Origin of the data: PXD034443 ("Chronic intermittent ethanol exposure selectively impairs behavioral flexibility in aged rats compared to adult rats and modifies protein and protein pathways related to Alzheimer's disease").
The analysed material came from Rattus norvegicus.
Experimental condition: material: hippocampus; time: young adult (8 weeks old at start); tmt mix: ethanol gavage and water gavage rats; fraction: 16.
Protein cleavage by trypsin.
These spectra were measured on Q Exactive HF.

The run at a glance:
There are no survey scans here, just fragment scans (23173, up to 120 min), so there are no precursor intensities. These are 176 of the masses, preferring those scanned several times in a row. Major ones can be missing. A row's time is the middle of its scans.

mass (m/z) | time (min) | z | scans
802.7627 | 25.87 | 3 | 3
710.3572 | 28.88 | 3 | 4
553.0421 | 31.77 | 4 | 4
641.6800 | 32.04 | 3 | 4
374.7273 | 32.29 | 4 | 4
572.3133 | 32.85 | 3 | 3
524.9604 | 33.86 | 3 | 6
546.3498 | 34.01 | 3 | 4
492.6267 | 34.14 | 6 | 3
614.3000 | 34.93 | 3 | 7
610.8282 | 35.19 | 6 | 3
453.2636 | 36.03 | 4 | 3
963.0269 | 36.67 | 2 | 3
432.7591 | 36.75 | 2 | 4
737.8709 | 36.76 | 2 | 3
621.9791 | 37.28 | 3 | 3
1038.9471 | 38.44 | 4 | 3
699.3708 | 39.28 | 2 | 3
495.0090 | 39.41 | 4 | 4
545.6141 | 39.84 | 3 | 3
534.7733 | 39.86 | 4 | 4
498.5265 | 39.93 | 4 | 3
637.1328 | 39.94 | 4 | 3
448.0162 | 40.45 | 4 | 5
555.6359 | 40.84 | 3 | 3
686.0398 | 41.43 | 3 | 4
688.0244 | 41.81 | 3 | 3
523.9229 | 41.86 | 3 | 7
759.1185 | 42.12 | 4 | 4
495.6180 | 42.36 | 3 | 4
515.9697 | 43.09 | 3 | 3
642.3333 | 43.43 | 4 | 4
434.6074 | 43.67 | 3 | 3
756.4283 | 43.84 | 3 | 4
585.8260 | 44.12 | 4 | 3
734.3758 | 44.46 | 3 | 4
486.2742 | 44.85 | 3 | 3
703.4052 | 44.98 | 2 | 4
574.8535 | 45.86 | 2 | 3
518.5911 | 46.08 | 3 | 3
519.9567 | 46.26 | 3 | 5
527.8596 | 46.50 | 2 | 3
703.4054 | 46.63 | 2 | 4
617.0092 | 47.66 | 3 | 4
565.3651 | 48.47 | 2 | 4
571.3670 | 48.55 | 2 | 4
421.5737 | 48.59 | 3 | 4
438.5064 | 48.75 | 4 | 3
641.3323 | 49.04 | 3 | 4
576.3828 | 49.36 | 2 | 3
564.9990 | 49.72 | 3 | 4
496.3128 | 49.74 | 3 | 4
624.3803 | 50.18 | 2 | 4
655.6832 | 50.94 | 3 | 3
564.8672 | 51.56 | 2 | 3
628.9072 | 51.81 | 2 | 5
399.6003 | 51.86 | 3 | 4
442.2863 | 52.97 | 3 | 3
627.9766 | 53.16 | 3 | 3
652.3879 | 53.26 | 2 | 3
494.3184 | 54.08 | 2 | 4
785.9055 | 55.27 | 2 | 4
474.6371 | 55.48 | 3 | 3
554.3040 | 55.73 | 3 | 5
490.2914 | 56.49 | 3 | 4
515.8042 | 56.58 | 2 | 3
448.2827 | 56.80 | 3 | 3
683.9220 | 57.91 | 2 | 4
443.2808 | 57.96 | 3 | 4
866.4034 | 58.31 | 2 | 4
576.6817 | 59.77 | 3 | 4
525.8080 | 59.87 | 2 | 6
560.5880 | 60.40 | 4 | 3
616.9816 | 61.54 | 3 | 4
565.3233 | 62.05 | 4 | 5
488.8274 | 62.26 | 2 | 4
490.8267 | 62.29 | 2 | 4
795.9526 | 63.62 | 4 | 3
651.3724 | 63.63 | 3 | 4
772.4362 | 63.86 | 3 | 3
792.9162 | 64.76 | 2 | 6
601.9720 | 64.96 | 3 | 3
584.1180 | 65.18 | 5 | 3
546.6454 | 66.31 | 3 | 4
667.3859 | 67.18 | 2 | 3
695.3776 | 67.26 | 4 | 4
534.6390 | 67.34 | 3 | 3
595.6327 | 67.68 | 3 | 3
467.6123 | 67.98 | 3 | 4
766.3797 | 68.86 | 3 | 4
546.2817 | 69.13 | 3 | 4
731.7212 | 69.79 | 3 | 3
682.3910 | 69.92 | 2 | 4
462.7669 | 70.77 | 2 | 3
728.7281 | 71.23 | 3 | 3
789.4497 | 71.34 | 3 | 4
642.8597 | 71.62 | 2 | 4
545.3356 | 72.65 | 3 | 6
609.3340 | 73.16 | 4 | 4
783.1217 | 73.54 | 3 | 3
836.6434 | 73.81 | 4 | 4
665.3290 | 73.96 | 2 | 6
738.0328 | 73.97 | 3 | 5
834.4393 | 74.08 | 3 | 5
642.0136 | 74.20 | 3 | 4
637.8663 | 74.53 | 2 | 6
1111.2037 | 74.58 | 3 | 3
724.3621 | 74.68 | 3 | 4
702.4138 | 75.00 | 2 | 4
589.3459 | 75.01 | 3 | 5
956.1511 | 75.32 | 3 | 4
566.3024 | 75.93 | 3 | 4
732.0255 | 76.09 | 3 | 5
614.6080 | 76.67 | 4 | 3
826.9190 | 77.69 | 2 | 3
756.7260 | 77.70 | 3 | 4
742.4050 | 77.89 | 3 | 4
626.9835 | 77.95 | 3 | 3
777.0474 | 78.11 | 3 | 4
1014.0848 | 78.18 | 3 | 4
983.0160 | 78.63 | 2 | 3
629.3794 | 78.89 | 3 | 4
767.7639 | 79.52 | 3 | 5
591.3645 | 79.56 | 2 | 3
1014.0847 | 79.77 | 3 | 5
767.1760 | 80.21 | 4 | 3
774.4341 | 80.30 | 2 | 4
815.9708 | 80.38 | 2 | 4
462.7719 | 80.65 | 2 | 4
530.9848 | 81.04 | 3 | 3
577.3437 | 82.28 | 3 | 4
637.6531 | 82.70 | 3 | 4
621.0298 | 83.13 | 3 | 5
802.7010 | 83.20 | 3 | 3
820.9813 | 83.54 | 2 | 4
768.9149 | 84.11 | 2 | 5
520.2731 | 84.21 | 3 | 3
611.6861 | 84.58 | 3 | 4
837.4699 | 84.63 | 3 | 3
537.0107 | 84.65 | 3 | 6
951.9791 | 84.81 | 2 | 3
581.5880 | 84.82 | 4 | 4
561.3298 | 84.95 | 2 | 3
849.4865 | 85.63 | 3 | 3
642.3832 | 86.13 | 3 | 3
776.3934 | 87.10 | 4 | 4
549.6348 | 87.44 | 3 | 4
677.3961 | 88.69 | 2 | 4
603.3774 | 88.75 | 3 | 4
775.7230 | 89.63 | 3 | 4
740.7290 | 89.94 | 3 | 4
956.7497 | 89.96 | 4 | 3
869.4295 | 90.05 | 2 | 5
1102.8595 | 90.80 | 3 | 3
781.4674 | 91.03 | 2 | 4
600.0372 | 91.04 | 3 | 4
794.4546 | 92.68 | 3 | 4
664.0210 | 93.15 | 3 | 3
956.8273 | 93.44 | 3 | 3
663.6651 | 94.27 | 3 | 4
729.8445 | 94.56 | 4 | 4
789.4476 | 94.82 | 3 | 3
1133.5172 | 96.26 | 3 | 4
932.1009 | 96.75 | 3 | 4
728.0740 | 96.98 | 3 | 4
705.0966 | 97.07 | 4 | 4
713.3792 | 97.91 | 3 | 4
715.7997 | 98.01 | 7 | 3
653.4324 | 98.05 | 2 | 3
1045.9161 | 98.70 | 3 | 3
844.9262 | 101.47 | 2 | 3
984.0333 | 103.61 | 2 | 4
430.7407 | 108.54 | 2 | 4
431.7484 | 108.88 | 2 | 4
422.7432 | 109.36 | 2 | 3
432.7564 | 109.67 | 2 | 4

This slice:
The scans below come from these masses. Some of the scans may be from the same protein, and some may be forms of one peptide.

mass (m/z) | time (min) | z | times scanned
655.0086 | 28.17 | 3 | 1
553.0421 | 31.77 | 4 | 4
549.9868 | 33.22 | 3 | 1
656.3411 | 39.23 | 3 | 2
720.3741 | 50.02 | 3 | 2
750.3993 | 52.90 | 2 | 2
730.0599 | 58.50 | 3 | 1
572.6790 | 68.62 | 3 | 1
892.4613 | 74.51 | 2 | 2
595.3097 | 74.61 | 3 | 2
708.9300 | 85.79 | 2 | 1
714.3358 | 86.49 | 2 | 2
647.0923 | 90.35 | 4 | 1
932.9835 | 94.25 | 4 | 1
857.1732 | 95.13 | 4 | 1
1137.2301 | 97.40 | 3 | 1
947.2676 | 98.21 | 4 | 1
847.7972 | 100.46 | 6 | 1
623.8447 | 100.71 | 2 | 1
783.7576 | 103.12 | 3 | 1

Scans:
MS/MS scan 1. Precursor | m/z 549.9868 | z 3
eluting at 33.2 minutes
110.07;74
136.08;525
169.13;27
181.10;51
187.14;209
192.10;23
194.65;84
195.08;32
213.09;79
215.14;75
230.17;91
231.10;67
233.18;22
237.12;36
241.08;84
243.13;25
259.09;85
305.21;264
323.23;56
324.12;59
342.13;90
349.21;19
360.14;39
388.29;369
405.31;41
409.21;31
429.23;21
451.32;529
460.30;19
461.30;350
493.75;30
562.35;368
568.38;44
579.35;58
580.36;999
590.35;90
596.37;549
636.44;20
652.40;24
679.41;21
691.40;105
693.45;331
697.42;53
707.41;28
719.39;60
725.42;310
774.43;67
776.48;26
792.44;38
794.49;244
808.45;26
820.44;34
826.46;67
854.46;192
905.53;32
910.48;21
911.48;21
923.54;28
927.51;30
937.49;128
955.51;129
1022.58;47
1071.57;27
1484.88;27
Interpreted peaks: y1 +K[TMTpro] 451.32 | y2 +E 580.36 | y3 +I 693.45 | y4 +T 794.49 | y5 +E 923.54 | y7 +K[TMTpro]E 1484.88 | b2 +YK[TMTpro] 596.37 | b3 +E 725.42 | b4 +E 854.46 | b5 +T 955.51 | y2-H2O 562.35 | y4-H2O 776.48 | y5-H2O 905.53 | b2-NH3 579.35 | b3-H2O 707.41 | b5-H2O 937.49 | a2 568.38 | a3 697.42 | a4 826.46 | a5 927.51 | int(TI-CO) 187.14 | int(ET-H2O) 213.09 | int(TI) 215.14 | int(ET) 231.10 | int(EE-H2O) 241.08 | int(IE) 243.13 | int(EE) 259.09 | int(EET-H2O) 342.13 | int(EET) 360.14 | int(K[TMTpro]EE) 691.40 | int(K[TMTpro]EET) 792.44 | immonium Y 136.08 | cleaved tag 305.21
Candidates, best first:
1. YK[TMTpro]EETIEK[TMTpro] | 0.99
Source protein: Large ribosomal subunit protein uL24 (Rpl26, P12749)

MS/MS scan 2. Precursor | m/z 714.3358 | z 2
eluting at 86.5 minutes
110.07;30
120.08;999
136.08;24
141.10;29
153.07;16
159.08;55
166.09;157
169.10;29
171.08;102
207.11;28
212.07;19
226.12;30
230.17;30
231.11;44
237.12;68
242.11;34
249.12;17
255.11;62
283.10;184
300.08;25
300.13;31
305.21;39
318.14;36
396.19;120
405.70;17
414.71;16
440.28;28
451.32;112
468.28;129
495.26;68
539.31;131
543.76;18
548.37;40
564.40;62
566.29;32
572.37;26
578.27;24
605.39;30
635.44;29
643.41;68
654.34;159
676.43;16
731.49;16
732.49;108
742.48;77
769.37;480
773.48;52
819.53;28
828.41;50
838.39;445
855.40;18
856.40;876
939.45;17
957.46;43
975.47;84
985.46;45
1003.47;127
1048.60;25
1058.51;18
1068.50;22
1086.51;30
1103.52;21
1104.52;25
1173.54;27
Interpreted peaks: y1 +F 166.09 | y2 +A 237.12 | b1 +[TMTpro]-Y 468.28 | b2 +A 539.31 | b3 +D 654.34 | b4 +D 769.37 | b5 +S 856.40 | b6 +F 1003.47 | b7 +T 1104.52 | b5-H2O 838.39 | b6-H2O 985.46 | b7-H2O 1086.51 | b8-H2O 1173.54 | a1 440.28 | a5 828.41 | a6 975.47 | int(SA) 159.08 | int(FT-H2O) 231.11 | int(FT) 249.12 | immonium F 120.08 | immonium Y 136.08 | cleaved tag 305.21
Candidates, best first:
1. [TMTpro]-YADDSFTSAF | 0.99
Source protein: Ras-related protein Rab-3C (Rab3c, P62824)

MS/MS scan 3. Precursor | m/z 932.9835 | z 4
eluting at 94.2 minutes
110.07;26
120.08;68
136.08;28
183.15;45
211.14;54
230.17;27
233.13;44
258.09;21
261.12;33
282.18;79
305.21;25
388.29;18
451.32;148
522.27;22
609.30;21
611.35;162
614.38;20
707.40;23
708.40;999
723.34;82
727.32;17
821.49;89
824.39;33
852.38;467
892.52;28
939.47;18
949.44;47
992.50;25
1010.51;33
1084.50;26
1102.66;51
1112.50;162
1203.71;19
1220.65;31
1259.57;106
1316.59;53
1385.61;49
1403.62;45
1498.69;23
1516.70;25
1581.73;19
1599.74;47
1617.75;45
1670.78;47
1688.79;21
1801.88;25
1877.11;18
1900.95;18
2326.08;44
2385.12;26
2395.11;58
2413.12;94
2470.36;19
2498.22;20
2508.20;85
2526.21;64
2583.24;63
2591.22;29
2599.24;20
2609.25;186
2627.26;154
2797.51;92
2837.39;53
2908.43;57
Interpreted peaks: y1 +K[TMTpro] 451.32 | y2 +C[Carbamidomethyl] 611.35 | y3 +P 708.40 | y4 +L 821.49 | y5 +A 892.52 | y7 +PL 1102.66 | y8 +T 1203.71 | y20 2470.36 | b2 +[TMTpro]-GC[Carbamidomethyl] 522.27 | b3 +S 609.30 | b4 +N 723.34 | b5 +E 852.38 | b6 +P 949.44 | b7 +Y 1112.50 | b8 +F 1259.57 | b9 +G 1316.59 | b10 +S 1403.62 | b11 +L 1516.70 | b12 +T 1617.75 | b13 +A 1688.79 | b14 +L 1801.88 | b15 +V 1900.95 | b18 +C[Carbamidomethyl]QH 2326.08 | b19 +S 2413.12 | b20 +I 2526.21 | b21 +T 2627.26 | b23 +PL 2837.39 | b24 +A 2908.43 | b10-H2O 1385.61 | b11-H2O 1498.69 | b12-H2O 1599.74 | b13-H2O 1670.78 | b19-H2O 2395.11 | b20-H2O 2508.20 | b21-H2O 2609.25 | a5 824.39 | a7 1084.50 | a19 2385.12 | a20 2498.22 | int(PL-CO) 183.15 | int(PL) 211.14 | int(PY-CO) 233.13 | int(PC[Carbamidomethyl]) 258.09 | int(PY) 261.12 | int(PLA) 282.18 | immonium H 110.07 | immonium F 120.08 | immonium Y 136.08 | cleaved tag 305.21
Candidates, best first:
1. [TMTpro]-GC[Carbamidomethyl]SNEPYFGSLTALVC[Carbamidomethyl]QHSITPLALPC[Carbamidomethyl]K[TMTpro] | 0.99
Source protein: a variant or close relative of Tensin 1 (Tns1, A0A8I6A656)

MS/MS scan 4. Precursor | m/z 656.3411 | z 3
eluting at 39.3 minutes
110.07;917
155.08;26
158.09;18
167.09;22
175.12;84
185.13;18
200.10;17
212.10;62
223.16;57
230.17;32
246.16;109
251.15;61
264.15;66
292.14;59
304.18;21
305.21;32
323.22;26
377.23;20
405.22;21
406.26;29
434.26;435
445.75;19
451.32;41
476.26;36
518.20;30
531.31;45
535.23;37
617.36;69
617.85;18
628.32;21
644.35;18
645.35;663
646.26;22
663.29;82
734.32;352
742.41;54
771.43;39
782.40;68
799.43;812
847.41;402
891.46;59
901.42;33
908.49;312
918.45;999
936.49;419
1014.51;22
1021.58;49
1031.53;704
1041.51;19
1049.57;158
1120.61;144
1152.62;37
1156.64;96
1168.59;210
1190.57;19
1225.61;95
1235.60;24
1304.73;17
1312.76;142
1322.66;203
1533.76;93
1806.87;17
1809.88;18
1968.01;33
Interpreted peaks: y1 +R 175.12 | y2 +A 246.16 | y4 +C[Carbamidomethyl]E 535.23 | y5 +Q 663.29 | y6 +A 734.32 | y7 +I 847.41 | y8 +A 918.45 | y9 +L 1031.53 | y10 +H 1168.59 | y11 +G 1225.61 | y12 +P 1322.66 | y14 +PN 1533.76 | b1 +[TMTpro]-E 434.26 | b2 +P 531.31 | b3 +N 645.35 | b4 +P 742.41 | b5 +G 799.43 | b6 +H 936.49 | b7 +L 1049.57 | b8 +A 1120.61 | b10 +IA 1304.73 | y1-NH3 158.09 | y4-NH3 518.20 | y5-NH3 646.26 | y8-NH3 901.42 | y9-NH3 1014.51 | b3-NH3 628.32 | b5-NH3 782.40 | b10-NH3(2+) 644.35 | a1 406.26 | a5 771.43 | a6 908.49 | a7 1021.58 | int(PG) 155.08 | int(LA) 185.13 | int(AQ) 200.10 | int(PN) 212.10 | int(HL-CO) 223.16 | int(HL) 251.15 | int(PGH) 292.14 | int(PGHL) 405.22 | int(PGHLA) 476.26 | immonium H 110.07 | cleaved tag 305.21
Candidates, best first:
1. [TMTpro]-EPNPGHLAIAQC[Carbamidomethyl]EAR | 0.99
Source protein: NAD-dependent protein deacylase sirtuin-5, mitochondrial (Sirt5, Q68FX9)

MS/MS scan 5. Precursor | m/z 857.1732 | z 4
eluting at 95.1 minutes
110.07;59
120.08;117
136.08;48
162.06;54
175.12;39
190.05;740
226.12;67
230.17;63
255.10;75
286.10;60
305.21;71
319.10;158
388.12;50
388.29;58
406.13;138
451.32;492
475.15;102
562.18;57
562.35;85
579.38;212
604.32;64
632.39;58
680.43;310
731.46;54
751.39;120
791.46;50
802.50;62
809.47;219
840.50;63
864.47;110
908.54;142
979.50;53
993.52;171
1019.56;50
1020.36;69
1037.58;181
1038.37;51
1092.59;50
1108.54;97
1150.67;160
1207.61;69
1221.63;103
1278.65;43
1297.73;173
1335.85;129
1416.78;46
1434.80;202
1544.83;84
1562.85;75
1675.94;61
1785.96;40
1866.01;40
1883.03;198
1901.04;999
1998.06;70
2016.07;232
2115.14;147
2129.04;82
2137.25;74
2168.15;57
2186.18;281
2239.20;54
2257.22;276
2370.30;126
Interpreted peaks: y1 +K[TMTpro] 451.32 | y2 +Q 579.38 | y3 +T 680.43 | y4 +E 809.47 | y5 +V 908.54 | y6 +E 1037.58 | y7 +I 1150.67 | y8 +F 1297.73 | y9 +H 1434.80 | y10 +Q 1562.85 | y11 +L 1675.94 | y13 +PQ 1901.04 | y14 +D 2016.07 | y15 +V 2115.14 | y16 +A 2186.18 | y17 +A 2257.22 | y18 +L 2370.30 | b1 +[Acetyl]-M[Oxidation] 190.05 | b2 +E 319.10 | b3 +S 406.13 | y2-NH3 562.35 | y4-H2O 791.46 | y6-H2O 1019.56 | y9-H2O 1416.78 | y10-H2O 1544.83 | y13-H2O 1883.03 | y14-H2O 1998.06 | y16-H2O 2168.15 | y17-H2O 2239.20 | b2-CH4SO 255.10 | b3-H2O 388.12 | b4-H2O 475.15 | b5-H2O 562.18 | b11-H2O 1038.37 | a1 162.06 | int(PQ) 226.12 | int(PQLQH) 604.32 | int(PQLQHF) 751.39 | immonium H 110.07 | immonium F 120.08 | cleaved tag 305.21
Candidates, best first:
1. [Acetyl]-M[Oxidation]ESSSSSSGSALAAVDPQLQHFIEVETQK[TMTpro] | 0.99
Source protein: Mitochondrial import inner membrane translocase subunit Tim8 A (Timm8a, Q9WVA1)

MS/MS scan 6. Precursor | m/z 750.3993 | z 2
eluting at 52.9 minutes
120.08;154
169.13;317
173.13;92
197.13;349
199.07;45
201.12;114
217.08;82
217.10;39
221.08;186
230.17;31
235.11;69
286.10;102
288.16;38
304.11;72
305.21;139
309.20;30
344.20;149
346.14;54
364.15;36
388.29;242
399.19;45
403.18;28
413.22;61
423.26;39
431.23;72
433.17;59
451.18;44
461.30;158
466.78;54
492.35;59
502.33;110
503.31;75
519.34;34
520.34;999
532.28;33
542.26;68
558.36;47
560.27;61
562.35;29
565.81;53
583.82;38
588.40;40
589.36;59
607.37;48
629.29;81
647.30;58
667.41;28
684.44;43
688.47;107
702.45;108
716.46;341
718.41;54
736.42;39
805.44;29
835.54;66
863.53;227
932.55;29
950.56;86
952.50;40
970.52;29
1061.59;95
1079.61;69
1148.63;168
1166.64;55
Interpreted peaks: y2 +SD 221.08 | b2 +SK[TMTpro] 520.34 | b4 +PV 716.46 | b5 +F 863.53 | b6 +S 950.56 | b7 +E 1079.61 | b8 +S 1166.64 | b8(2+) 583.82 | y4-H2O 403.18 | b2-H2O 502.33 | b2-NH3 503.31 | b5-H2O(2+) 423.26 | b6-H2O 932.55 | b6-H2O(2+) 466.78 | b7-H2O 1061.59 | b8-H2O 1148.63 | a2 492.35 | a4 688.47 | a5 835.54 | int(PV-CO) 169.13 | int(SL-CO) 173.13 | int(PV) 197.13 | int(SE-H2O) 199.07 | int(SL) 201.12 | int(SE) 217.08 | int(FS-H2O) 217.10 | int(FS) 235.11 | int(SES-H2O) 286.10 | int(SLS) 288.16 | int(SES) 304.11 | int(PVF) 344.20 | int(FSE-H2O) 346.14 | int(FSE) 364.15 | int(PVFS) 431.23 | int(FSES) 451.18 | int(PVFSE) 560.27 | int(PVFSES) 647.30 | immonium F 120.08 | cleaved tag 305.21
Candidates, best first:
1. SK[TMTpro]PVFSESLSD | 0.99
Source protein: Mitochondrial import inner membrane translocase subunit Tim8 A (Timm8a, Q9WVA1)

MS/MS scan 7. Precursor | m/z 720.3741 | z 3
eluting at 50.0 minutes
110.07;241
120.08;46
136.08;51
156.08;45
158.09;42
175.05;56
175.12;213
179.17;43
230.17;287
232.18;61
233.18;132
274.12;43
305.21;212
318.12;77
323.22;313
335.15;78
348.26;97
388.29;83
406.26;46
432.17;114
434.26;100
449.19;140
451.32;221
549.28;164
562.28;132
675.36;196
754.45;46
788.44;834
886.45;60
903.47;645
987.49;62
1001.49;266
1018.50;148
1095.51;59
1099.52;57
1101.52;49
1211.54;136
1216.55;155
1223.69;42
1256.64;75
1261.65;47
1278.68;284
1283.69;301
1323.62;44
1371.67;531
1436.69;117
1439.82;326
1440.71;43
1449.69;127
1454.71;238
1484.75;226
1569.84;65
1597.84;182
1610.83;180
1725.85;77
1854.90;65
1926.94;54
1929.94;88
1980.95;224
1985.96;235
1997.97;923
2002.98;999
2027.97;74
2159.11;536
Interpreted peaks: y1 +R 175.12 | y2 +C[Carbamidomethyl] 335.15 | y3 +N 449.19 | y4 +I 562.28 | y5 +L 675.36 | y6 +I 788.44 | y7 +D 903.47 | y8 +D 1018.50 | y10 +C[Carbamidomethyl]K[TMTpro] 1610.83 | y11 +D 1725.85 | b1 +[TMTpro]-E 434.26 | b2 +D 549.28 | b5 +C[Carbamidomethyl]K[TMTpro]D 1256.64 | b6 +D 1371.67 | b7 +I 1484.75 | b8 +L 1597.84 | y1-NH3 158.09 | y2-NH3 318.12 | y3-NH3 432.17 | y7-NH3 886.45 | a1 406.26 | a8 1569.84 | prec 2159.11 | cleaved tag 305.21
Candidates, best first:
1. [TMTpro]-EDC[Carbamidomethyl]K[TMTpro]DDILINC[Carbamidomethyl]R | 0.99
Source protein: DDB1- and CUL4-associated factor 6 (Dcaf6, A0A8I5ZQH9)

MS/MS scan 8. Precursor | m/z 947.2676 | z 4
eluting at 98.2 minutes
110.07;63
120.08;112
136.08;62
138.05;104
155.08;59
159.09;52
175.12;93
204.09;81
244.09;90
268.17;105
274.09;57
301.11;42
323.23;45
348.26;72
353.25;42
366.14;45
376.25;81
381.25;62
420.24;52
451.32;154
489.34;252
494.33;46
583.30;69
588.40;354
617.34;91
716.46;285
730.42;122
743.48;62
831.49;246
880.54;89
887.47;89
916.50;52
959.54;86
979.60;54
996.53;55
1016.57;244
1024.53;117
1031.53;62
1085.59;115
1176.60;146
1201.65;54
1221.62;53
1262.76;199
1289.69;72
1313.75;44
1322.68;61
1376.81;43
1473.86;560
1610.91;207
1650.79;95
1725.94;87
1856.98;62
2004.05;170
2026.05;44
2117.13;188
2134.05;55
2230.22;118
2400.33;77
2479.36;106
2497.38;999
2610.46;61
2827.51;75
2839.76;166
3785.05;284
Interpreted peaks: y1 +R 175.12 | y7 743.48 | y8 +H 880.54 | y9 +V 979.60 | y12 +PSV 1262.76 | y13 +N 1376.81 | y14 +P 1473.86 | y15 +H 1610.91 | y16 +D 1725.94 | y17 +M 1856.98 | y18 +F 2004.05 | y19 +L 2117.13 | y20 +I 2230.22 | y22 +GL 2400.33 | y23 +P 2497.38 | y24 +L 2610.46 | y26 +GC[Carbamidomethyl] 2827.51 | b1 +[TMTpro]-A 376.25 | b2 +I 489.34 | b3 +V 588.40 | b4 +Q 716.46 | b5 +D 831.49 | b6 +Q 959.54 | b7 +G 1016.57 | b8 +C[Carbamidomethyl] 1176.60 | b9 +L 1289.69 | y23-H2O 2479.36 | a1 348.26 | int(PG) 155.08 | int(QD) 244.09 | int(LPG) 268.17 | int(DQG) 301.11 | int(LPGL) 381.25 | int(PGLIL) 494.33 | immonium H 110.07 | immonium F 120.08
Candidates, best first:
1. [TMTpro]-AIVQDQGC[Carbamidomethyl]LPGLILFMDHPNPSVVHSALLALR | 0.99
Source protein: Armadillo repeat-containing protein 1 (Armc1, A0A9K3Y717)

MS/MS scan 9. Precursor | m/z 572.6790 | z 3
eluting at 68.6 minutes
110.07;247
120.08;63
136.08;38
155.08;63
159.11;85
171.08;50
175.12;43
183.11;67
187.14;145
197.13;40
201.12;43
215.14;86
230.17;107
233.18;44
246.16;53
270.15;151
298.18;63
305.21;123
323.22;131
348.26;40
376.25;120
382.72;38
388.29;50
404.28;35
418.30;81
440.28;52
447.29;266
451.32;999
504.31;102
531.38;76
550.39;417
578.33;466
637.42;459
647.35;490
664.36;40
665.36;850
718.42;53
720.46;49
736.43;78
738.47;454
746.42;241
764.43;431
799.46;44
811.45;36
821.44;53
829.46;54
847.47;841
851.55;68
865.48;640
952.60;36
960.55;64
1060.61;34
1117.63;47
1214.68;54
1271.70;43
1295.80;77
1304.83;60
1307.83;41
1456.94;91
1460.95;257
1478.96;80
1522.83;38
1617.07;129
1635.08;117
Interpreted peaks: y1 +K[TMTpro] 451.32 | y2 +V 550.39 | y3 +S 637.42 | y4 +T 738.47 | y5 +L 851.55 | y6 +T 952.60 | b1 +[TMTpro]-A 376.25 | b2 +A 447.29 | b3 +M 578.33 | b4 +S 665.36 | b5 +V 764.43 | b6 +T 865.48 | y4-H2O 720.46 | b4-H2O 647.35 | b5-H2O 746.42 | b6-H2O 847.47 | b7-H2O 960.55 | a1 348.26 | a5 736.43 | int(VT-H2O) 183.11 | int(TL-CO) 187.14 | int(TL-H2O) 197.13 | int(VT) 201.12 | int(TL) 215.14 | cleaved tag 305.21
Candidates, best first:
1. [TMTpro]-AAMSVTLTSVK[TMTpro] | 0.99
Source protein: Sorbin and SH3 domain-containing protein 2 (Sorbs2, O35413)

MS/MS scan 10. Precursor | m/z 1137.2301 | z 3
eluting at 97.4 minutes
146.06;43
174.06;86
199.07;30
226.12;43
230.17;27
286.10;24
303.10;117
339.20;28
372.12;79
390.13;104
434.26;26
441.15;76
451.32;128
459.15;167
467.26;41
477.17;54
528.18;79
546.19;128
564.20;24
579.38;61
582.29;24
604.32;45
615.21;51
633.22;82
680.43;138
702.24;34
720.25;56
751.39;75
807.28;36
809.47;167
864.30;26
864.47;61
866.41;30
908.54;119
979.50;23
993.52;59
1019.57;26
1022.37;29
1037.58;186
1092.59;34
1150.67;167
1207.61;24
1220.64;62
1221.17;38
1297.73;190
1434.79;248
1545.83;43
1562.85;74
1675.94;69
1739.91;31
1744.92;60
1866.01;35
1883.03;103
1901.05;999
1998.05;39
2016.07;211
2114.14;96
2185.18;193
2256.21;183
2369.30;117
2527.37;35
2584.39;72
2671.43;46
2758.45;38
Compared with scan 5, the neutral mass is about 16.00 Da lighter. Recurring here: that scan's y6, y7, y8, y9, y10, y11, y13 and y14. Shifted by that mass: that scan's b1 to 174.06, b2 to 303.10, b3 to 390.13.
Interpreted peaks: y1 +K[TMTpro] 451.32 | y2 +Q 579.38 | y3 +T 680.43 | y4 +E 809.47 | y5 +V 908.54 | y6 +E 1037.58 | y7 +I 1150.67 | y8 +F 1297.73 | y9 +H 1434.79 | y10 +Q 1562.85 | y11 +L 1675.94 | y13 +PQ 1901.05 | y14 +D 2016.07 | y19(2+) 1221.17 | b1 +[Acetyl]-M 174.06 | b2 +E 303.10 | b3 +S 390.13 | b4 +S 477.17 | b5 +S 564.20 | y6-H2O 1019.57 | y10-NH3 1545.83 | y13-H2O 1883.03 | y14-H2O 1998.05 | b3-H2O 372.12 | b4-H2O 459.15 | b5-H2O 546.19 | b6-H2O 633.22 | b7-H2O 720.25 | b8-H2O 807.28 | b9-H2O 864.30 | b11-H2O 1022.37 | a1 146.06 | int(PQ) 226.12 | int(PQL) 339.20 | int(PQLQ) 467.26 | int(PQLQH) 604.32 | int(PQLQHF) 751.39
Candidates, best first:
1. [Acetyl]-MESSSSSSGSALAAVDPQLQHFIEVETQK[TMTpro] | 0.99
Source protein: Mitochondrial import inner membrane translocase subunit Tim8 A (Timm8a, Q9WVA1)

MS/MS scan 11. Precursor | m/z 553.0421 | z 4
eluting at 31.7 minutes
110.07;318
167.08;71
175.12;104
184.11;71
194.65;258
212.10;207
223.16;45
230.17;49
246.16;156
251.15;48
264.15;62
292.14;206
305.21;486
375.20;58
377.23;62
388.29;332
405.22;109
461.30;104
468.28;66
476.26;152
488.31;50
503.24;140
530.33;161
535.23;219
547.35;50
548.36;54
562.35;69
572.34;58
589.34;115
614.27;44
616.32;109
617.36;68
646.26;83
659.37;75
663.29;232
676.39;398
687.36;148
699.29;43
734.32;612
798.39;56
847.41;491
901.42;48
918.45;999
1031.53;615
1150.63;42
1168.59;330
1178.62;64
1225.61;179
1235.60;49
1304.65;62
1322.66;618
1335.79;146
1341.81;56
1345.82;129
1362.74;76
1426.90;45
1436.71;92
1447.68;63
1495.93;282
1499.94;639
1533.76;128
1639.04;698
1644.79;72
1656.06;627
Compared with scan 4, this peptide measures about 242.14 Da heavier. Shared peaks include scan 4's y6, y7, y8, y9, y10, y11, y12 and y14. Shifted by that mass: that scan's b1 to 676.39 (b3 here), b6 to 1178.62 (b8 here), b8 to 1362.74 (b10 here).
Interpreted peaks: y1 +R 175.12 | y2 +A 246.16 | y3 +E 375.20 | y4 +C[Carbamidomethyl] 535.23 | y5 +Q 663.29 | y6 +A 734.32 | y7 +I 847.41 | y8 +A 918.45 | y9 +L 1031.53 | y10 +H 1168.59 | y11 +G 1225.61 | y12 +P 1322.66 | y13 +N 1436.71 | y14 +P 1533.76 | b2 +NK[TMTpro] 547.35 | b3 +E 676.39 | b8 1178.62 | b10 +LA 1362.74 | y5-NH3 646.26 | y8-NH3 901.42 | y12-H2O 1304.65 | y15-H2O 1644.79 | b2-NH3 530.33 | b3-NH3 659.37 | a8 1150.63 | int(PN-CO) 184.11 | int(PN) 212.10 | int(HL-CO) 223.16 | int(HL) 251.15 | int(PGH) 292.14 | int(PGHL) 405.22 | int(PGHLA) 476.26 | int(PNPGH) 503.24 | int(K[TMTpro]E) 562.35 | int(PGHLAI) 589.34 | int(PNPGHL) 616.32 | immonium H 110.07 | cleaved tag 305.21
Candidates, best first:
1. NK[TMTpro]EPNPGHLAIAQC[Carbamidomethyl]EAR | 0.99
Source protein: NAD-dependent protein deacylase sirtuin-5, mitochondrial (Sirt5, Q68FX9)

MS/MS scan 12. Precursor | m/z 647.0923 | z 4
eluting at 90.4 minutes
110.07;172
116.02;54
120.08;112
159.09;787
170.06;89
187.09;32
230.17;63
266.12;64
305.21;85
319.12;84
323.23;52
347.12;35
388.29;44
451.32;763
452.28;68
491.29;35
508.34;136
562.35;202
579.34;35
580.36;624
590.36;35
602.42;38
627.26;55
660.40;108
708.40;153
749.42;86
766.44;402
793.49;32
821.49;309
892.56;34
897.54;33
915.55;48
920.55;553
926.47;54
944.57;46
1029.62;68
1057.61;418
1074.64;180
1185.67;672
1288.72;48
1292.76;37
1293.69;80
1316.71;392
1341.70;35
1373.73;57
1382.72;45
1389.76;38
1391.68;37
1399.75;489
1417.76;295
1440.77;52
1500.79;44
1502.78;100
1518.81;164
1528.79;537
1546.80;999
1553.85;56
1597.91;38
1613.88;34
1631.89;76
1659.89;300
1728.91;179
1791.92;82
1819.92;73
Interpreted peaks: y1 +K[TMTpro] 451.32 | y2 +E 580.36 | y3 +W 766.44 | y4 +C[Carbamidomethyl] 926.47 | b1 +[TMTpro]-F 452.28 | b3 +QQ 708.40 | b4 +L 821.49 | b5 +V 920.55 | b6 +H 1057.61 | b7 +Q 1185.67 | b8 +M 1316.71 | b9 +T 1417.76 | b10 +E 1546.80 | b11 +L 1659.89 | b12 +C[Carbamidomethyl] 1819.92 | y2-H2O 562.35 | y3-NH3 749.42 | b9-H2O 1399.75 | b10-H2O 1528.79 | a4 793.49 | a5 892.56 | a6 1029.62 | a8 1288.72 | a9 1389.76 | a10 1518.81 | a11 1631.89 | a12 1791.92 | int(HQ) 266.12 | int(C[Carbamidomethyl]W-CO) 319.12 | int(C[Carbamidomethyl]W) 347.12 | immonium H 110.07 | immonium F 120.08 | immonium W 159.09 | cleaved tag 305.21
Candidates, best first:
1. [TMTpro]-FQQLVHQMTELC[Carbamidomethyl]WEK[TMTpro] | 0.99
Source protein: Mitochondrial import inner membrane translocase subunit Tim8 A (Timm8a, Q9WVA1)

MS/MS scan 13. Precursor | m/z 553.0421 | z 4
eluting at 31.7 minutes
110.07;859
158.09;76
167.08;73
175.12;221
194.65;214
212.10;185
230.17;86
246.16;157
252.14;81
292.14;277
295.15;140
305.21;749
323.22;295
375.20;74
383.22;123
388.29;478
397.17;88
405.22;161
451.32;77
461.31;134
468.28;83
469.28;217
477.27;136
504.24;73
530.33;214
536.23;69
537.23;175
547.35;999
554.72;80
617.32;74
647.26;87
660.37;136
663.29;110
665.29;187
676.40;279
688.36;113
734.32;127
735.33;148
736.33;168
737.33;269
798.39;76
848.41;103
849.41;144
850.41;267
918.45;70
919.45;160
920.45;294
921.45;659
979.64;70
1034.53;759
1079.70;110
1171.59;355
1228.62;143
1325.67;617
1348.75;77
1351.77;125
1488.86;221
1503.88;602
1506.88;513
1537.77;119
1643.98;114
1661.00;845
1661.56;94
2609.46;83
Same precursor as scan 11 and at about the same time. The peaks in common include that scan's b2, b3, y1, y2, y3, y5, y6 and y8.
Interpreted peaks: y1 +R 175.12 | y2 +A 246.16 | y3 +E 375.20 | y5 +QC[Carbamidomethyl] 663.29 | y6 +A 734.32 | y8 +AI 918.45 | b2 +NK[TMTpro] 547.35 | b3 +E 676.40 | y1-NH3 158.09 | b2-NH3 530.33 | int(PGH) 292.14 | int(PGHL) 405.22 | immonium H 110.07 | cleaved tag 305.21
Candidates, best first:
1. NK[TMTpro]EPNPGHLAIAQC[Carbamidomethyl]EAR | 0.99
Source protein: NAD-dependent protein deacylase sirtuin-5, mitochondrial (Sirt5, Q68FX9)

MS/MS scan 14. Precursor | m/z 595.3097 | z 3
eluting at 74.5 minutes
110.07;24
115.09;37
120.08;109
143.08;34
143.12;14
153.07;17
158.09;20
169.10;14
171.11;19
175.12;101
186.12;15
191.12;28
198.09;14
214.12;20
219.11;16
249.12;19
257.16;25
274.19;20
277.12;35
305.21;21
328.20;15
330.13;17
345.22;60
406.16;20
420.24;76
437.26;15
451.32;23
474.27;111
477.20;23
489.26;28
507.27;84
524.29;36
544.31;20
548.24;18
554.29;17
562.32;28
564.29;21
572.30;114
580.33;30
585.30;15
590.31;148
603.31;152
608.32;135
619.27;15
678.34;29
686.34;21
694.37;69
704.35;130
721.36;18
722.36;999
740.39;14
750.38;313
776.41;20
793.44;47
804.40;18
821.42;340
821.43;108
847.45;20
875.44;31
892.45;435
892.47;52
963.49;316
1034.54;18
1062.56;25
Interpreted peaks: y1 +R 175.12 | y2 +V 274.19 | y3 +A 345.22 | y4 +E 474.27 | y5 +E 603.31 | y6 +F 750.38 | y7 +A 821.42 | y8 +A 892.45 | y10 +VA 1062.56 | b1 +[TMTpro]-D 420.24 | b2 +S 507.27 | b3 +T 608.32 | b4 +N 722.36 | b5 +V 821.43 | b6 +A 892.47 | b8 +AA 1034.54 | y1-NH3 158.09 | y2-NH3 257.16 | y3-NH3 328.20 | y5-H2O 585.30 | b2-H2O 489.26 | b3-H2O 590.31 | b4-H2O 704.35 | b5-NH3 804.40 | b6-NH3 875.44 | a3 580.33 | a4 694.37 | a5 793.44 | int(AA-CO) 115.09 | int(AA) 143.08 | int(VA-CO) 143.12 | int(VA) 171.11 | int(NV-CO) 186.12 | int(AF-CO) 191.12 | int(NV) 214.12 | int(AF) 219.11 | int(FE-CO) 249.12 | int(FE) 277.12 | int(EEA) 330.13 | int(FEE) 406.16 | int(AFEE) 477.20 | immonium F 120.08 | cleaved tag 305.21
Candidates, best first:
1. [TMTpro]-DSTNVAAAFEEAVR | 0.99
Source protein: Ras-related protein Rab-9A (Rab9a, Q99P75)

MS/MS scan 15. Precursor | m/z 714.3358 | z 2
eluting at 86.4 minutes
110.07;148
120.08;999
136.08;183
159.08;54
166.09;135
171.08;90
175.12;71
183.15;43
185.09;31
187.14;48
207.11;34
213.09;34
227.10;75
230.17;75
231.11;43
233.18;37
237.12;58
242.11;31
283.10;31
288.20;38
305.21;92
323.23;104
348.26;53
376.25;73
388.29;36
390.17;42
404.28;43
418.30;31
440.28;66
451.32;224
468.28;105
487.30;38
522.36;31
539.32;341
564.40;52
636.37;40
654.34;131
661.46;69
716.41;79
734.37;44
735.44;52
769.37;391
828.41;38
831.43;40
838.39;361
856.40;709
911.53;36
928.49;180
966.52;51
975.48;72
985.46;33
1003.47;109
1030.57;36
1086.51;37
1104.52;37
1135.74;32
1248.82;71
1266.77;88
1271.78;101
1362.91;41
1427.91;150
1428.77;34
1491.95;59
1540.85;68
The same precursor as scan 2 and at about the same time. Recurring here: scan 2's b2, b3, b4, b5, b6, b7, y1 and y2.
Interpreted peaks: y1 +F 166.09 | y2 +A 237.12 | b1 +[TMTpro]-Y 468.28 | b2 +A 539.32 | b3 +D 654.34 | b4 +D 769.37 | b5 +S 856.40 | b6 +F 1003.47 | b7 +T 1104.52 | b5-H2O 838.39 | b6-H2O 985.46 | b7-H2O 1086.51 | a1 440.28 | a5 828.41 | a6 975.48 | int(SA) 159.08 | immonium F 120.08 | immonium Y 136.08 | cleaved tag 305.21
Candidates, best first:
1. [TMTpro]-YADDSFTSAF | 0.99
Source protein: Ras-related protein Rab-3C (Rab3c, P62824)

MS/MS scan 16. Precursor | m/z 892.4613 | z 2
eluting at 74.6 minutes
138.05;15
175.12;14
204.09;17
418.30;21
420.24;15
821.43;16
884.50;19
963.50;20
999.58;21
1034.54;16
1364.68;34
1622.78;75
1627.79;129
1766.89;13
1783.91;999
Same neutral mass as scan 14, in a different charge state and at about the same time. Recurring here: that scan's b1, b5, b8 and y1.
Interpreted peaks: y1 +R 175.12 | y13 1364.68 | b1 +[TMTpro]-D 420.24 | b5 821.43 | b8 +AAA 1034.54 | prec 1783.91
Candidates, best first:
1. [TMTpro]-DSTNVAAAFEEAVR | 0.90
Source protein: Ras-related protein Rab-9A (Rab9a, Q99P75)

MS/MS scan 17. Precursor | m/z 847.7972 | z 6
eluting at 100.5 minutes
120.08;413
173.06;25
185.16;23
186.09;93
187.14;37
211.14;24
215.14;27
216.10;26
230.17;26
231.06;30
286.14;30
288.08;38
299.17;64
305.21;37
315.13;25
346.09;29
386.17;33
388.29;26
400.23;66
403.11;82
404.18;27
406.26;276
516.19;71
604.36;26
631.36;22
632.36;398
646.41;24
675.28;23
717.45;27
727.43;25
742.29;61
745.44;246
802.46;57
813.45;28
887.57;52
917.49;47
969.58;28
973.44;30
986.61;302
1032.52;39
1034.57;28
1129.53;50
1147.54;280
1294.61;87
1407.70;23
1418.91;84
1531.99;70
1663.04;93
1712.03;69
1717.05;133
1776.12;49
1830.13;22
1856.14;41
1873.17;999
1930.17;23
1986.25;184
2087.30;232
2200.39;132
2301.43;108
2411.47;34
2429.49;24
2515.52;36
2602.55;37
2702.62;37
Interpreted peaks: y4 400.23 | y7 +PGK[TMTpro] 986.61 | y8 +K[TMTpro] 1418.91 | y9 +L 1531.99 | y10 +M 1663.04 | y11 +L 1776.12 | y12 +P 1873.17 | y13 +L 1986.25 | y14 +T 2087.30 | y15 +L 2200.39 | y16 +T 2301.43 | y17 +Q 2429.49 | y20 +VSS 2702.62 | b1 +[TMTpro]-T 406.26 | b3 +PE 632.36 | b4 +L 745.44 | b5 +G 802.46 | b6 +D 917.49 | b7 +D 1032.52 | b8 +D 1147.54 | b9 +F 1294.61 | b10 +L 1407.70 | y7-NH3 969.58 | y12-NH3 1856.14 | y17-H2O 2411.47 | b4-H2O 727.43 | b8-H2O 1129.53 | a3 604.36 | a4 717.45 | int(GD) 173.06 | int(GQ) 186.09 | int(TL-CO) 187.14 | int(LP) 211.14 | int(TL) 215.14 | int(SQ) 216.10 | int(DD) 231.06 | int(GDD) 288.08 | int(LGQ) 299.17 | int(GGAE) 315.13 | int(DDD) 346.09 | int(GDDD) 403.11 | int(SSQT) 404.18 | int(PLMLK[TMTpro]) 887.57 | immonium F 120.08 | cleaved tag 305.21
Candidates, best first:
1. [TMTpro]-TPELGDDDFLGGAEC[Carbamidomethyl]SLGQIVSSQTLTLPLMLK[TMTpro]PGK[TMTpro]PAGR | 0.99
Source protein: Copine-1 (Cpne1, D4A1R8)

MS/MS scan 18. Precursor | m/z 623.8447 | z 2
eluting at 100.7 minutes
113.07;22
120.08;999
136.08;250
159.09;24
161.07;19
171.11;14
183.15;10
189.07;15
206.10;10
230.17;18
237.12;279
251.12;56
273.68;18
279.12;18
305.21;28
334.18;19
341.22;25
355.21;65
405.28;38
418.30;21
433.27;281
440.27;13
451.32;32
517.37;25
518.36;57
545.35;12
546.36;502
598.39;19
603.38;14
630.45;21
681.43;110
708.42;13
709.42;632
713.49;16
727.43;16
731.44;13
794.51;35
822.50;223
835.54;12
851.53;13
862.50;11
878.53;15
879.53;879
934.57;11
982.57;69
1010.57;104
Interpreted peaks: y2 +FA 237.12 | b1 +[TMTpro]-Q 433.27 | b2 +L 546.36 | b3 +Y 709.42 | b4 +L 822.50 | b5 +G 879.53 | b6 +M 1010.57 | b5-NH3 862.50 | a1 405.28 | a2 518.36 | a3 681.43 | a4 794.51 | a5 851.53 | a6 982.57 | int(GM-CO) 161.07 | int(LG) 171.11 | int(GM) 189.07 | int(MF-CO) 251.12 | int(MF) 279.12 | int(YLG) 334.18 | immonium F 120.08 | immonium Y 136.08 | cleaved tag 305.21
Candidates, best first:
1. [TMTpro]-QLYLGMFA | 0.99
Source protein: Tetratricopeptide repeat protein 9C (Ttc9c, Q6P5P3)

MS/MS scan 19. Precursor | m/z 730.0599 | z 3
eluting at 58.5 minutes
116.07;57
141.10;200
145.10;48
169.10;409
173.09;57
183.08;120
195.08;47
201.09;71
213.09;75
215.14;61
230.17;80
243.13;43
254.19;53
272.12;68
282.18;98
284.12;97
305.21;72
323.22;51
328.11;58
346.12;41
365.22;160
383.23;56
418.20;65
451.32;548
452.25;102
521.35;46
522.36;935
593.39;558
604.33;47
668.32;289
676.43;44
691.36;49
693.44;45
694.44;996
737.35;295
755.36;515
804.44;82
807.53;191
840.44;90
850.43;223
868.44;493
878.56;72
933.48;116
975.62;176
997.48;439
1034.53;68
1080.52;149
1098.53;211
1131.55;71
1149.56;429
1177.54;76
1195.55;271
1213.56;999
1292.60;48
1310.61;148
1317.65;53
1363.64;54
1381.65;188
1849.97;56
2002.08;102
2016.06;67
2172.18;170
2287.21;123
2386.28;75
Interpreted peaks: y1 +K[TMTpro] 451.32 | y2 +A 522.36 | y3 +A 593.39 | y4 +T 694.44 | y5 +I 807.53 | y6 +A 878.56 | y7 +P 975.62 | b1 +[TMTpro]-M[Oxidation] 452.25 | b3 +SE 668.32 | b4 +S 755.36 | b5 +L 868.44 | b6 +E 997.48 | b7 +T 1098.53 | b8 +D 1213.56 | b9 +P 1310.61 | b10 +A 1381.65 | y4-H2O 676.43 | b3-CH4SO 604.33 | b4-CH4SO 691.36 | b4-H2O 737.35 | b5-CH4SO 804.44 | b5-H2O 850.43 | b6-CH4SO 933.48 | b7-CH4SO 1034.53 | b7-H2O 1080.52 | b8-CH4SO 1149.56 | b8-H2O 1195.55 | b9-H2O 1292.60 | b10-CH4SO 1317.65 | b10-H2O 1363.64 | a5 840.44 | int(PA-CO) 141.10 | int(TA-CO) 145.10 | int(PA) 169.10 | int(TA) 173.09 | int(DP) 213.09 | int(IT) 215.14 | int(LE) 243.13 | int(PAI) 282.18 | int(DPA) 284.12 | int(ETD-H2O) 328.11 | int(ETD) 346.12 | int(PAIT) 383.23 | cleaved tag 305.21
Candidates, best first:
1. [TMTpro]-M[Oxidation]SESLETDPAITAAK[TMTpro] | 0.99
Source protein: Ras-related protein Rab-3C (Rab3c, P62824)

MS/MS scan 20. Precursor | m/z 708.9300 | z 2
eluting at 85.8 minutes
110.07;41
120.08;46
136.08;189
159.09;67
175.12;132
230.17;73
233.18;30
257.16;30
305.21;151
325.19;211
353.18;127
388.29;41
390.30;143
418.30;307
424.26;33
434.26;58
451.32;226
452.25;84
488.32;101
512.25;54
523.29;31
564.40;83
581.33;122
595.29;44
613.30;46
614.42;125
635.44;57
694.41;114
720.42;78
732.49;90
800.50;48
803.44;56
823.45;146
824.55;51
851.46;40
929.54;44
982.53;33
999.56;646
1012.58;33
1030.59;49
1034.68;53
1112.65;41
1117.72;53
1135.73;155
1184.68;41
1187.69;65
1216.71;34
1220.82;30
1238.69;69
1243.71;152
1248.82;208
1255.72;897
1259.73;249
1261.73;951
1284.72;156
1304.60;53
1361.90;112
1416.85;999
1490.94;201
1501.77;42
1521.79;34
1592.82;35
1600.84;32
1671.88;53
Interpreted peaks: y1 +R 175.12 | y4 +TIV 488.32 | y6 +WE 803.44 | y8 +PV 999.56 | b1 +[TMTpro]-L 418.30 | b3 +PV 614.42 | b4 +W 800.50 | b5 +E 929.54 | b6 +T 1030.59 | y2-NH3 257.16 | y8-NH3 982.53 | b6-H2O 1012.58 | a1 390.30 | prec 1416.85 | int(PVWE) 512.25 | int(PVWET) 613.30 | immonium W 159.09 | cleaved tag 305.21
Candidates, best first:
1. [TMTpro]-LPVWETIVR | 0.99
Source protein: AH receptor-interacting protein (Aip, Q5FWY5)

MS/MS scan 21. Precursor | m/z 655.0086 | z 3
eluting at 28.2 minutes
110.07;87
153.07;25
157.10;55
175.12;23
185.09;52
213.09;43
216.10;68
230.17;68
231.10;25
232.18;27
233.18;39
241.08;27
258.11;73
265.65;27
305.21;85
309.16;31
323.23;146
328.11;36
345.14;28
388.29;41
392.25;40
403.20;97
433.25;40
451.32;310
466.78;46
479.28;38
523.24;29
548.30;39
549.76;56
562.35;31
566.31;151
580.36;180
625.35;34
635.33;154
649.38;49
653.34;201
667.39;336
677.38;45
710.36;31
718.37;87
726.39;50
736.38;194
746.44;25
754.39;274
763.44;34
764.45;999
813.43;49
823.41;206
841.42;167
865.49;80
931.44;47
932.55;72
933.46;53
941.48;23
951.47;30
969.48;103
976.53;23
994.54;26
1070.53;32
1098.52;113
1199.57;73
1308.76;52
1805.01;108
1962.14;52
Interpreted peaks: y1 +K[TMTpro] 451.32 | y2 +E 580.36 | y3 +S 667.39 | y4 +P 764.45 | y5 +T 865.49 | y5(2+) 433.25 | y6 +E 994.54 | b1 +[TMTpro]-S 392.25 | b2 +S 479.28 | b3 +S 566.31 | b4 +S 653.34 | b5 +T 754.39 | b6 +S 841.42 | b7 +Q 969.48 | b8 +E 1098.52 | b9 +T 1199.57 | y2-H2O 562.35 | y3-H2O 649.38 | y4-H2O 746.44 | y6-H2O 976.53 | b3-H2O 548.30 | b4-H2O 635.33 | b5-H2O 736.38 | b6-H2O 823.41 | b7-H2O 951.47 | a4 625.35 | a5 726.39 | a7 941.48 | a8 1070.53 | int(PS-CO) 157.10 | int(PS) 185.09 | int(ET-H2O) 213.09 | int(SQ) 216.10 | int(ET) 231.10 | int(QE) 258.11 | int(SQE) 345.14 | cleaved tag 305.21
Candidates, best first:
1. [TMTpro]-SSSSTSQETPSEK[TMTpro] | 0.99
Source protein: Protein FAM210A (Fam210a, Q5XIJ4)

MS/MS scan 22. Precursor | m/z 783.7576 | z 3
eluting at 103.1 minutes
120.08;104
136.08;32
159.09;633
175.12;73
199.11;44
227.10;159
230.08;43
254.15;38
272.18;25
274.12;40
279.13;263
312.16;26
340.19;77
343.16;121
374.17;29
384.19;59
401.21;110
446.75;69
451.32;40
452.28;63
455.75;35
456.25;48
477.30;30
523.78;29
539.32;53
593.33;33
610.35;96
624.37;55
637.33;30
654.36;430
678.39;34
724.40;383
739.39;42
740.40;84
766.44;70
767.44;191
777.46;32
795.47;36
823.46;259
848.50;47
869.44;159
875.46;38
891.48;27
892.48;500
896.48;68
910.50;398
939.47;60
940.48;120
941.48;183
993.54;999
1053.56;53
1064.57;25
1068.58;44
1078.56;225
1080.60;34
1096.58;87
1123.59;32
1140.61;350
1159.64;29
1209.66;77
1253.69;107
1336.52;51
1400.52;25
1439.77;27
Interpreted peaks: y1 +R 175.12 | y3 +PE 401.21 | y6 +PGV 654.36 | y7 +L 767.44 | y8 +E 896.48 | y9 +P 993.54 | y10 +F 1140.61 | y11 +L 1253.69 | y12 +W 1439.77 | b1 +[TMTpro]-F 452.28 | b2 +S 539.32 | b3 +A 610.35 | b4 +N 724.40 | b5 +V 823.46 | b6 +S 910.50 | b7 +W 1096.58 | b8 +L 1209.66 | y3-NH3 384.19 | y6-NH3 637.33 | b6-H2O 892.48 | b7-H2O 1078.56 | a5 795.47 | a7 1068.58 | int(PE-CO) 199.11 | int(PE) 227.10 | int(PGV) 254.15 | int(SW) 274.12 | int(PEL) 340.19 | int(FPE) 374.17 | int(PELPGV) 593.33 | immonium F 120.08 | immonium W 159.09
Candidates, best first:
1. [TMTpro]-FSANVSWLFPELPGVPER | 0.99
Source protein: Putative hydroxypyruvate isomerase (Hyi, F1LZJ4)

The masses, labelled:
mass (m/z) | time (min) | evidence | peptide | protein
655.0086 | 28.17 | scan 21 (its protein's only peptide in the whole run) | [TMTpro]-SSSSTSQETPSEK[TMTpro] | Fam210a (rests on one peptide)
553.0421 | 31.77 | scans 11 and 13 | NK[TMTpro]EPNPGHLAIAQC[Carbamidomethyl]EAR | Sirt5
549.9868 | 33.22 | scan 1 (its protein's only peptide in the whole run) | YK[TMTpro]EETIEK[TMTpro] | Rpl26 (rests on one peptide)
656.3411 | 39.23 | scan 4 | [TMTpro]-EPNPGHLAIAQC[Carbamidomethyl]EAR | Sirt5
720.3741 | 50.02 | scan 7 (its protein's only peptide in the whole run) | [TMTpro]-EDC[Carbamidomethyl]K[TMTpro]DDILINC[Carbamidomethyl]R | Dcaf6 (rests on one peptide)
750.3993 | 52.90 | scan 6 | SK[TMTpro]PVFSESLSD | Timm8a
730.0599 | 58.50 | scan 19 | [TMTpro]-M[Oxidation]SESLETDPAITAAK[TMTpro] | Rab3c
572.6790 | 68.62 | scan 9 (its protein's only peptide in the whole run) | [TMTpro]-AAMSVTLTSVK[TMTpro] | Sorbs2 (rests on one peptide)
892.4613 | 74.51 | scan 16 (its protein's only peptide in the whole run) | [TMTpro]-DSTNVAAAFEEAVR | Rab9a (rests on one peptide)
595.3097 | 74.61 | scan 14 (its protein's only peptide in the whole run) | [TMTpro]-DSTNVAAAFEEAVR | Rab9a (rests on one peptide)
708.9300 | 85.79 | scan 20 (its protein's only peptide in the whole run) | [TMTpro]-LPVWETIVR | Aip (rests on one peptide)
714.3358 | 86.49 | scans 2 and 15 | [TMTpro]-YADDSFTSAF | Rab3c
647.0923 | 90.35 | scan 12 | [TMTpro]-FQQLVHQMTELC[Carbamidomethyl]WEK[TMTpro] | Timm8a
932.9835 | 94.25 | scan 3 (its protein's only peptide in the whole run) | [TMTpro]-GC[Carbamidomethyl]SNEPYFGSLTALVC[Carbamidomethyl]QHSITPLALPC[Carbamidomethyl]K[TMTpro] | a variant or close relative of Tns1 (rests on one peptide)
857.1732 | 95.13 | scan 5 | [Acetyl]-M[Oxidation]ESSSSSSGSALAAVDPQLQHFIEVETQK[TMTpro] | Timm8a
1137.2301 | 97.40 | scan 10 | [Acetyl]-MESSSSSSGSALAAVDPQLQHFIEVETQK[TMTpro] | Timm8a
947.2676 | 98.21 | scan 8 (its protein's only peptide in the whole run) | [TMTpro]-AIVQDQGC[Carbamidomethyl]LPGLILFMDHPNPSVVHSALLALR | Armc1 (rests on one peptide)
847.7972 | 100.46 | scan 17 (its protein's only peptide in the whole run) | [TMTpro]-TPELGDDDFLGGAEC[Carbamidomethyl]SLGQIVSSQTLTLPLMLK[TMTpro]PGK[TMTpro]PAGR | Cpne1 (rests on one peptide)
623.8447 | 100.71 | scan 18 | [TMTpro]-QLYLGMFA | Ttc9c
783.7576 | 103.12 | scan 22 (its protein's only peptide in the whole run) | [TMTpro]-FSANVSWLFPELPGVPER | Hyi (rests on one peptide)

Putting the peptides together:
- Scans 2, 15 and 19: 2 peptides of Ras-related protein Rab-3C (Rab3c, P62824). These scans cover residues 50-59 and 195-209 of its 227 residues.
- Scans 4, 11 and 13: 2 peptides of NAD-dependent protein deacylase sirtuin-5, mitochondrial (Sirt5, Q68FX9). These scans cover residues 111-127 of its 310 residues.
- Scans 5, 6, 10 and 12: 3 peptides of Mitochondrial import inner membrane translocase subunit Tim8 A (Timm8a, Q9WVA1). These scans cover residues 1-29, 32-46 and 87-97 of its 97 residues.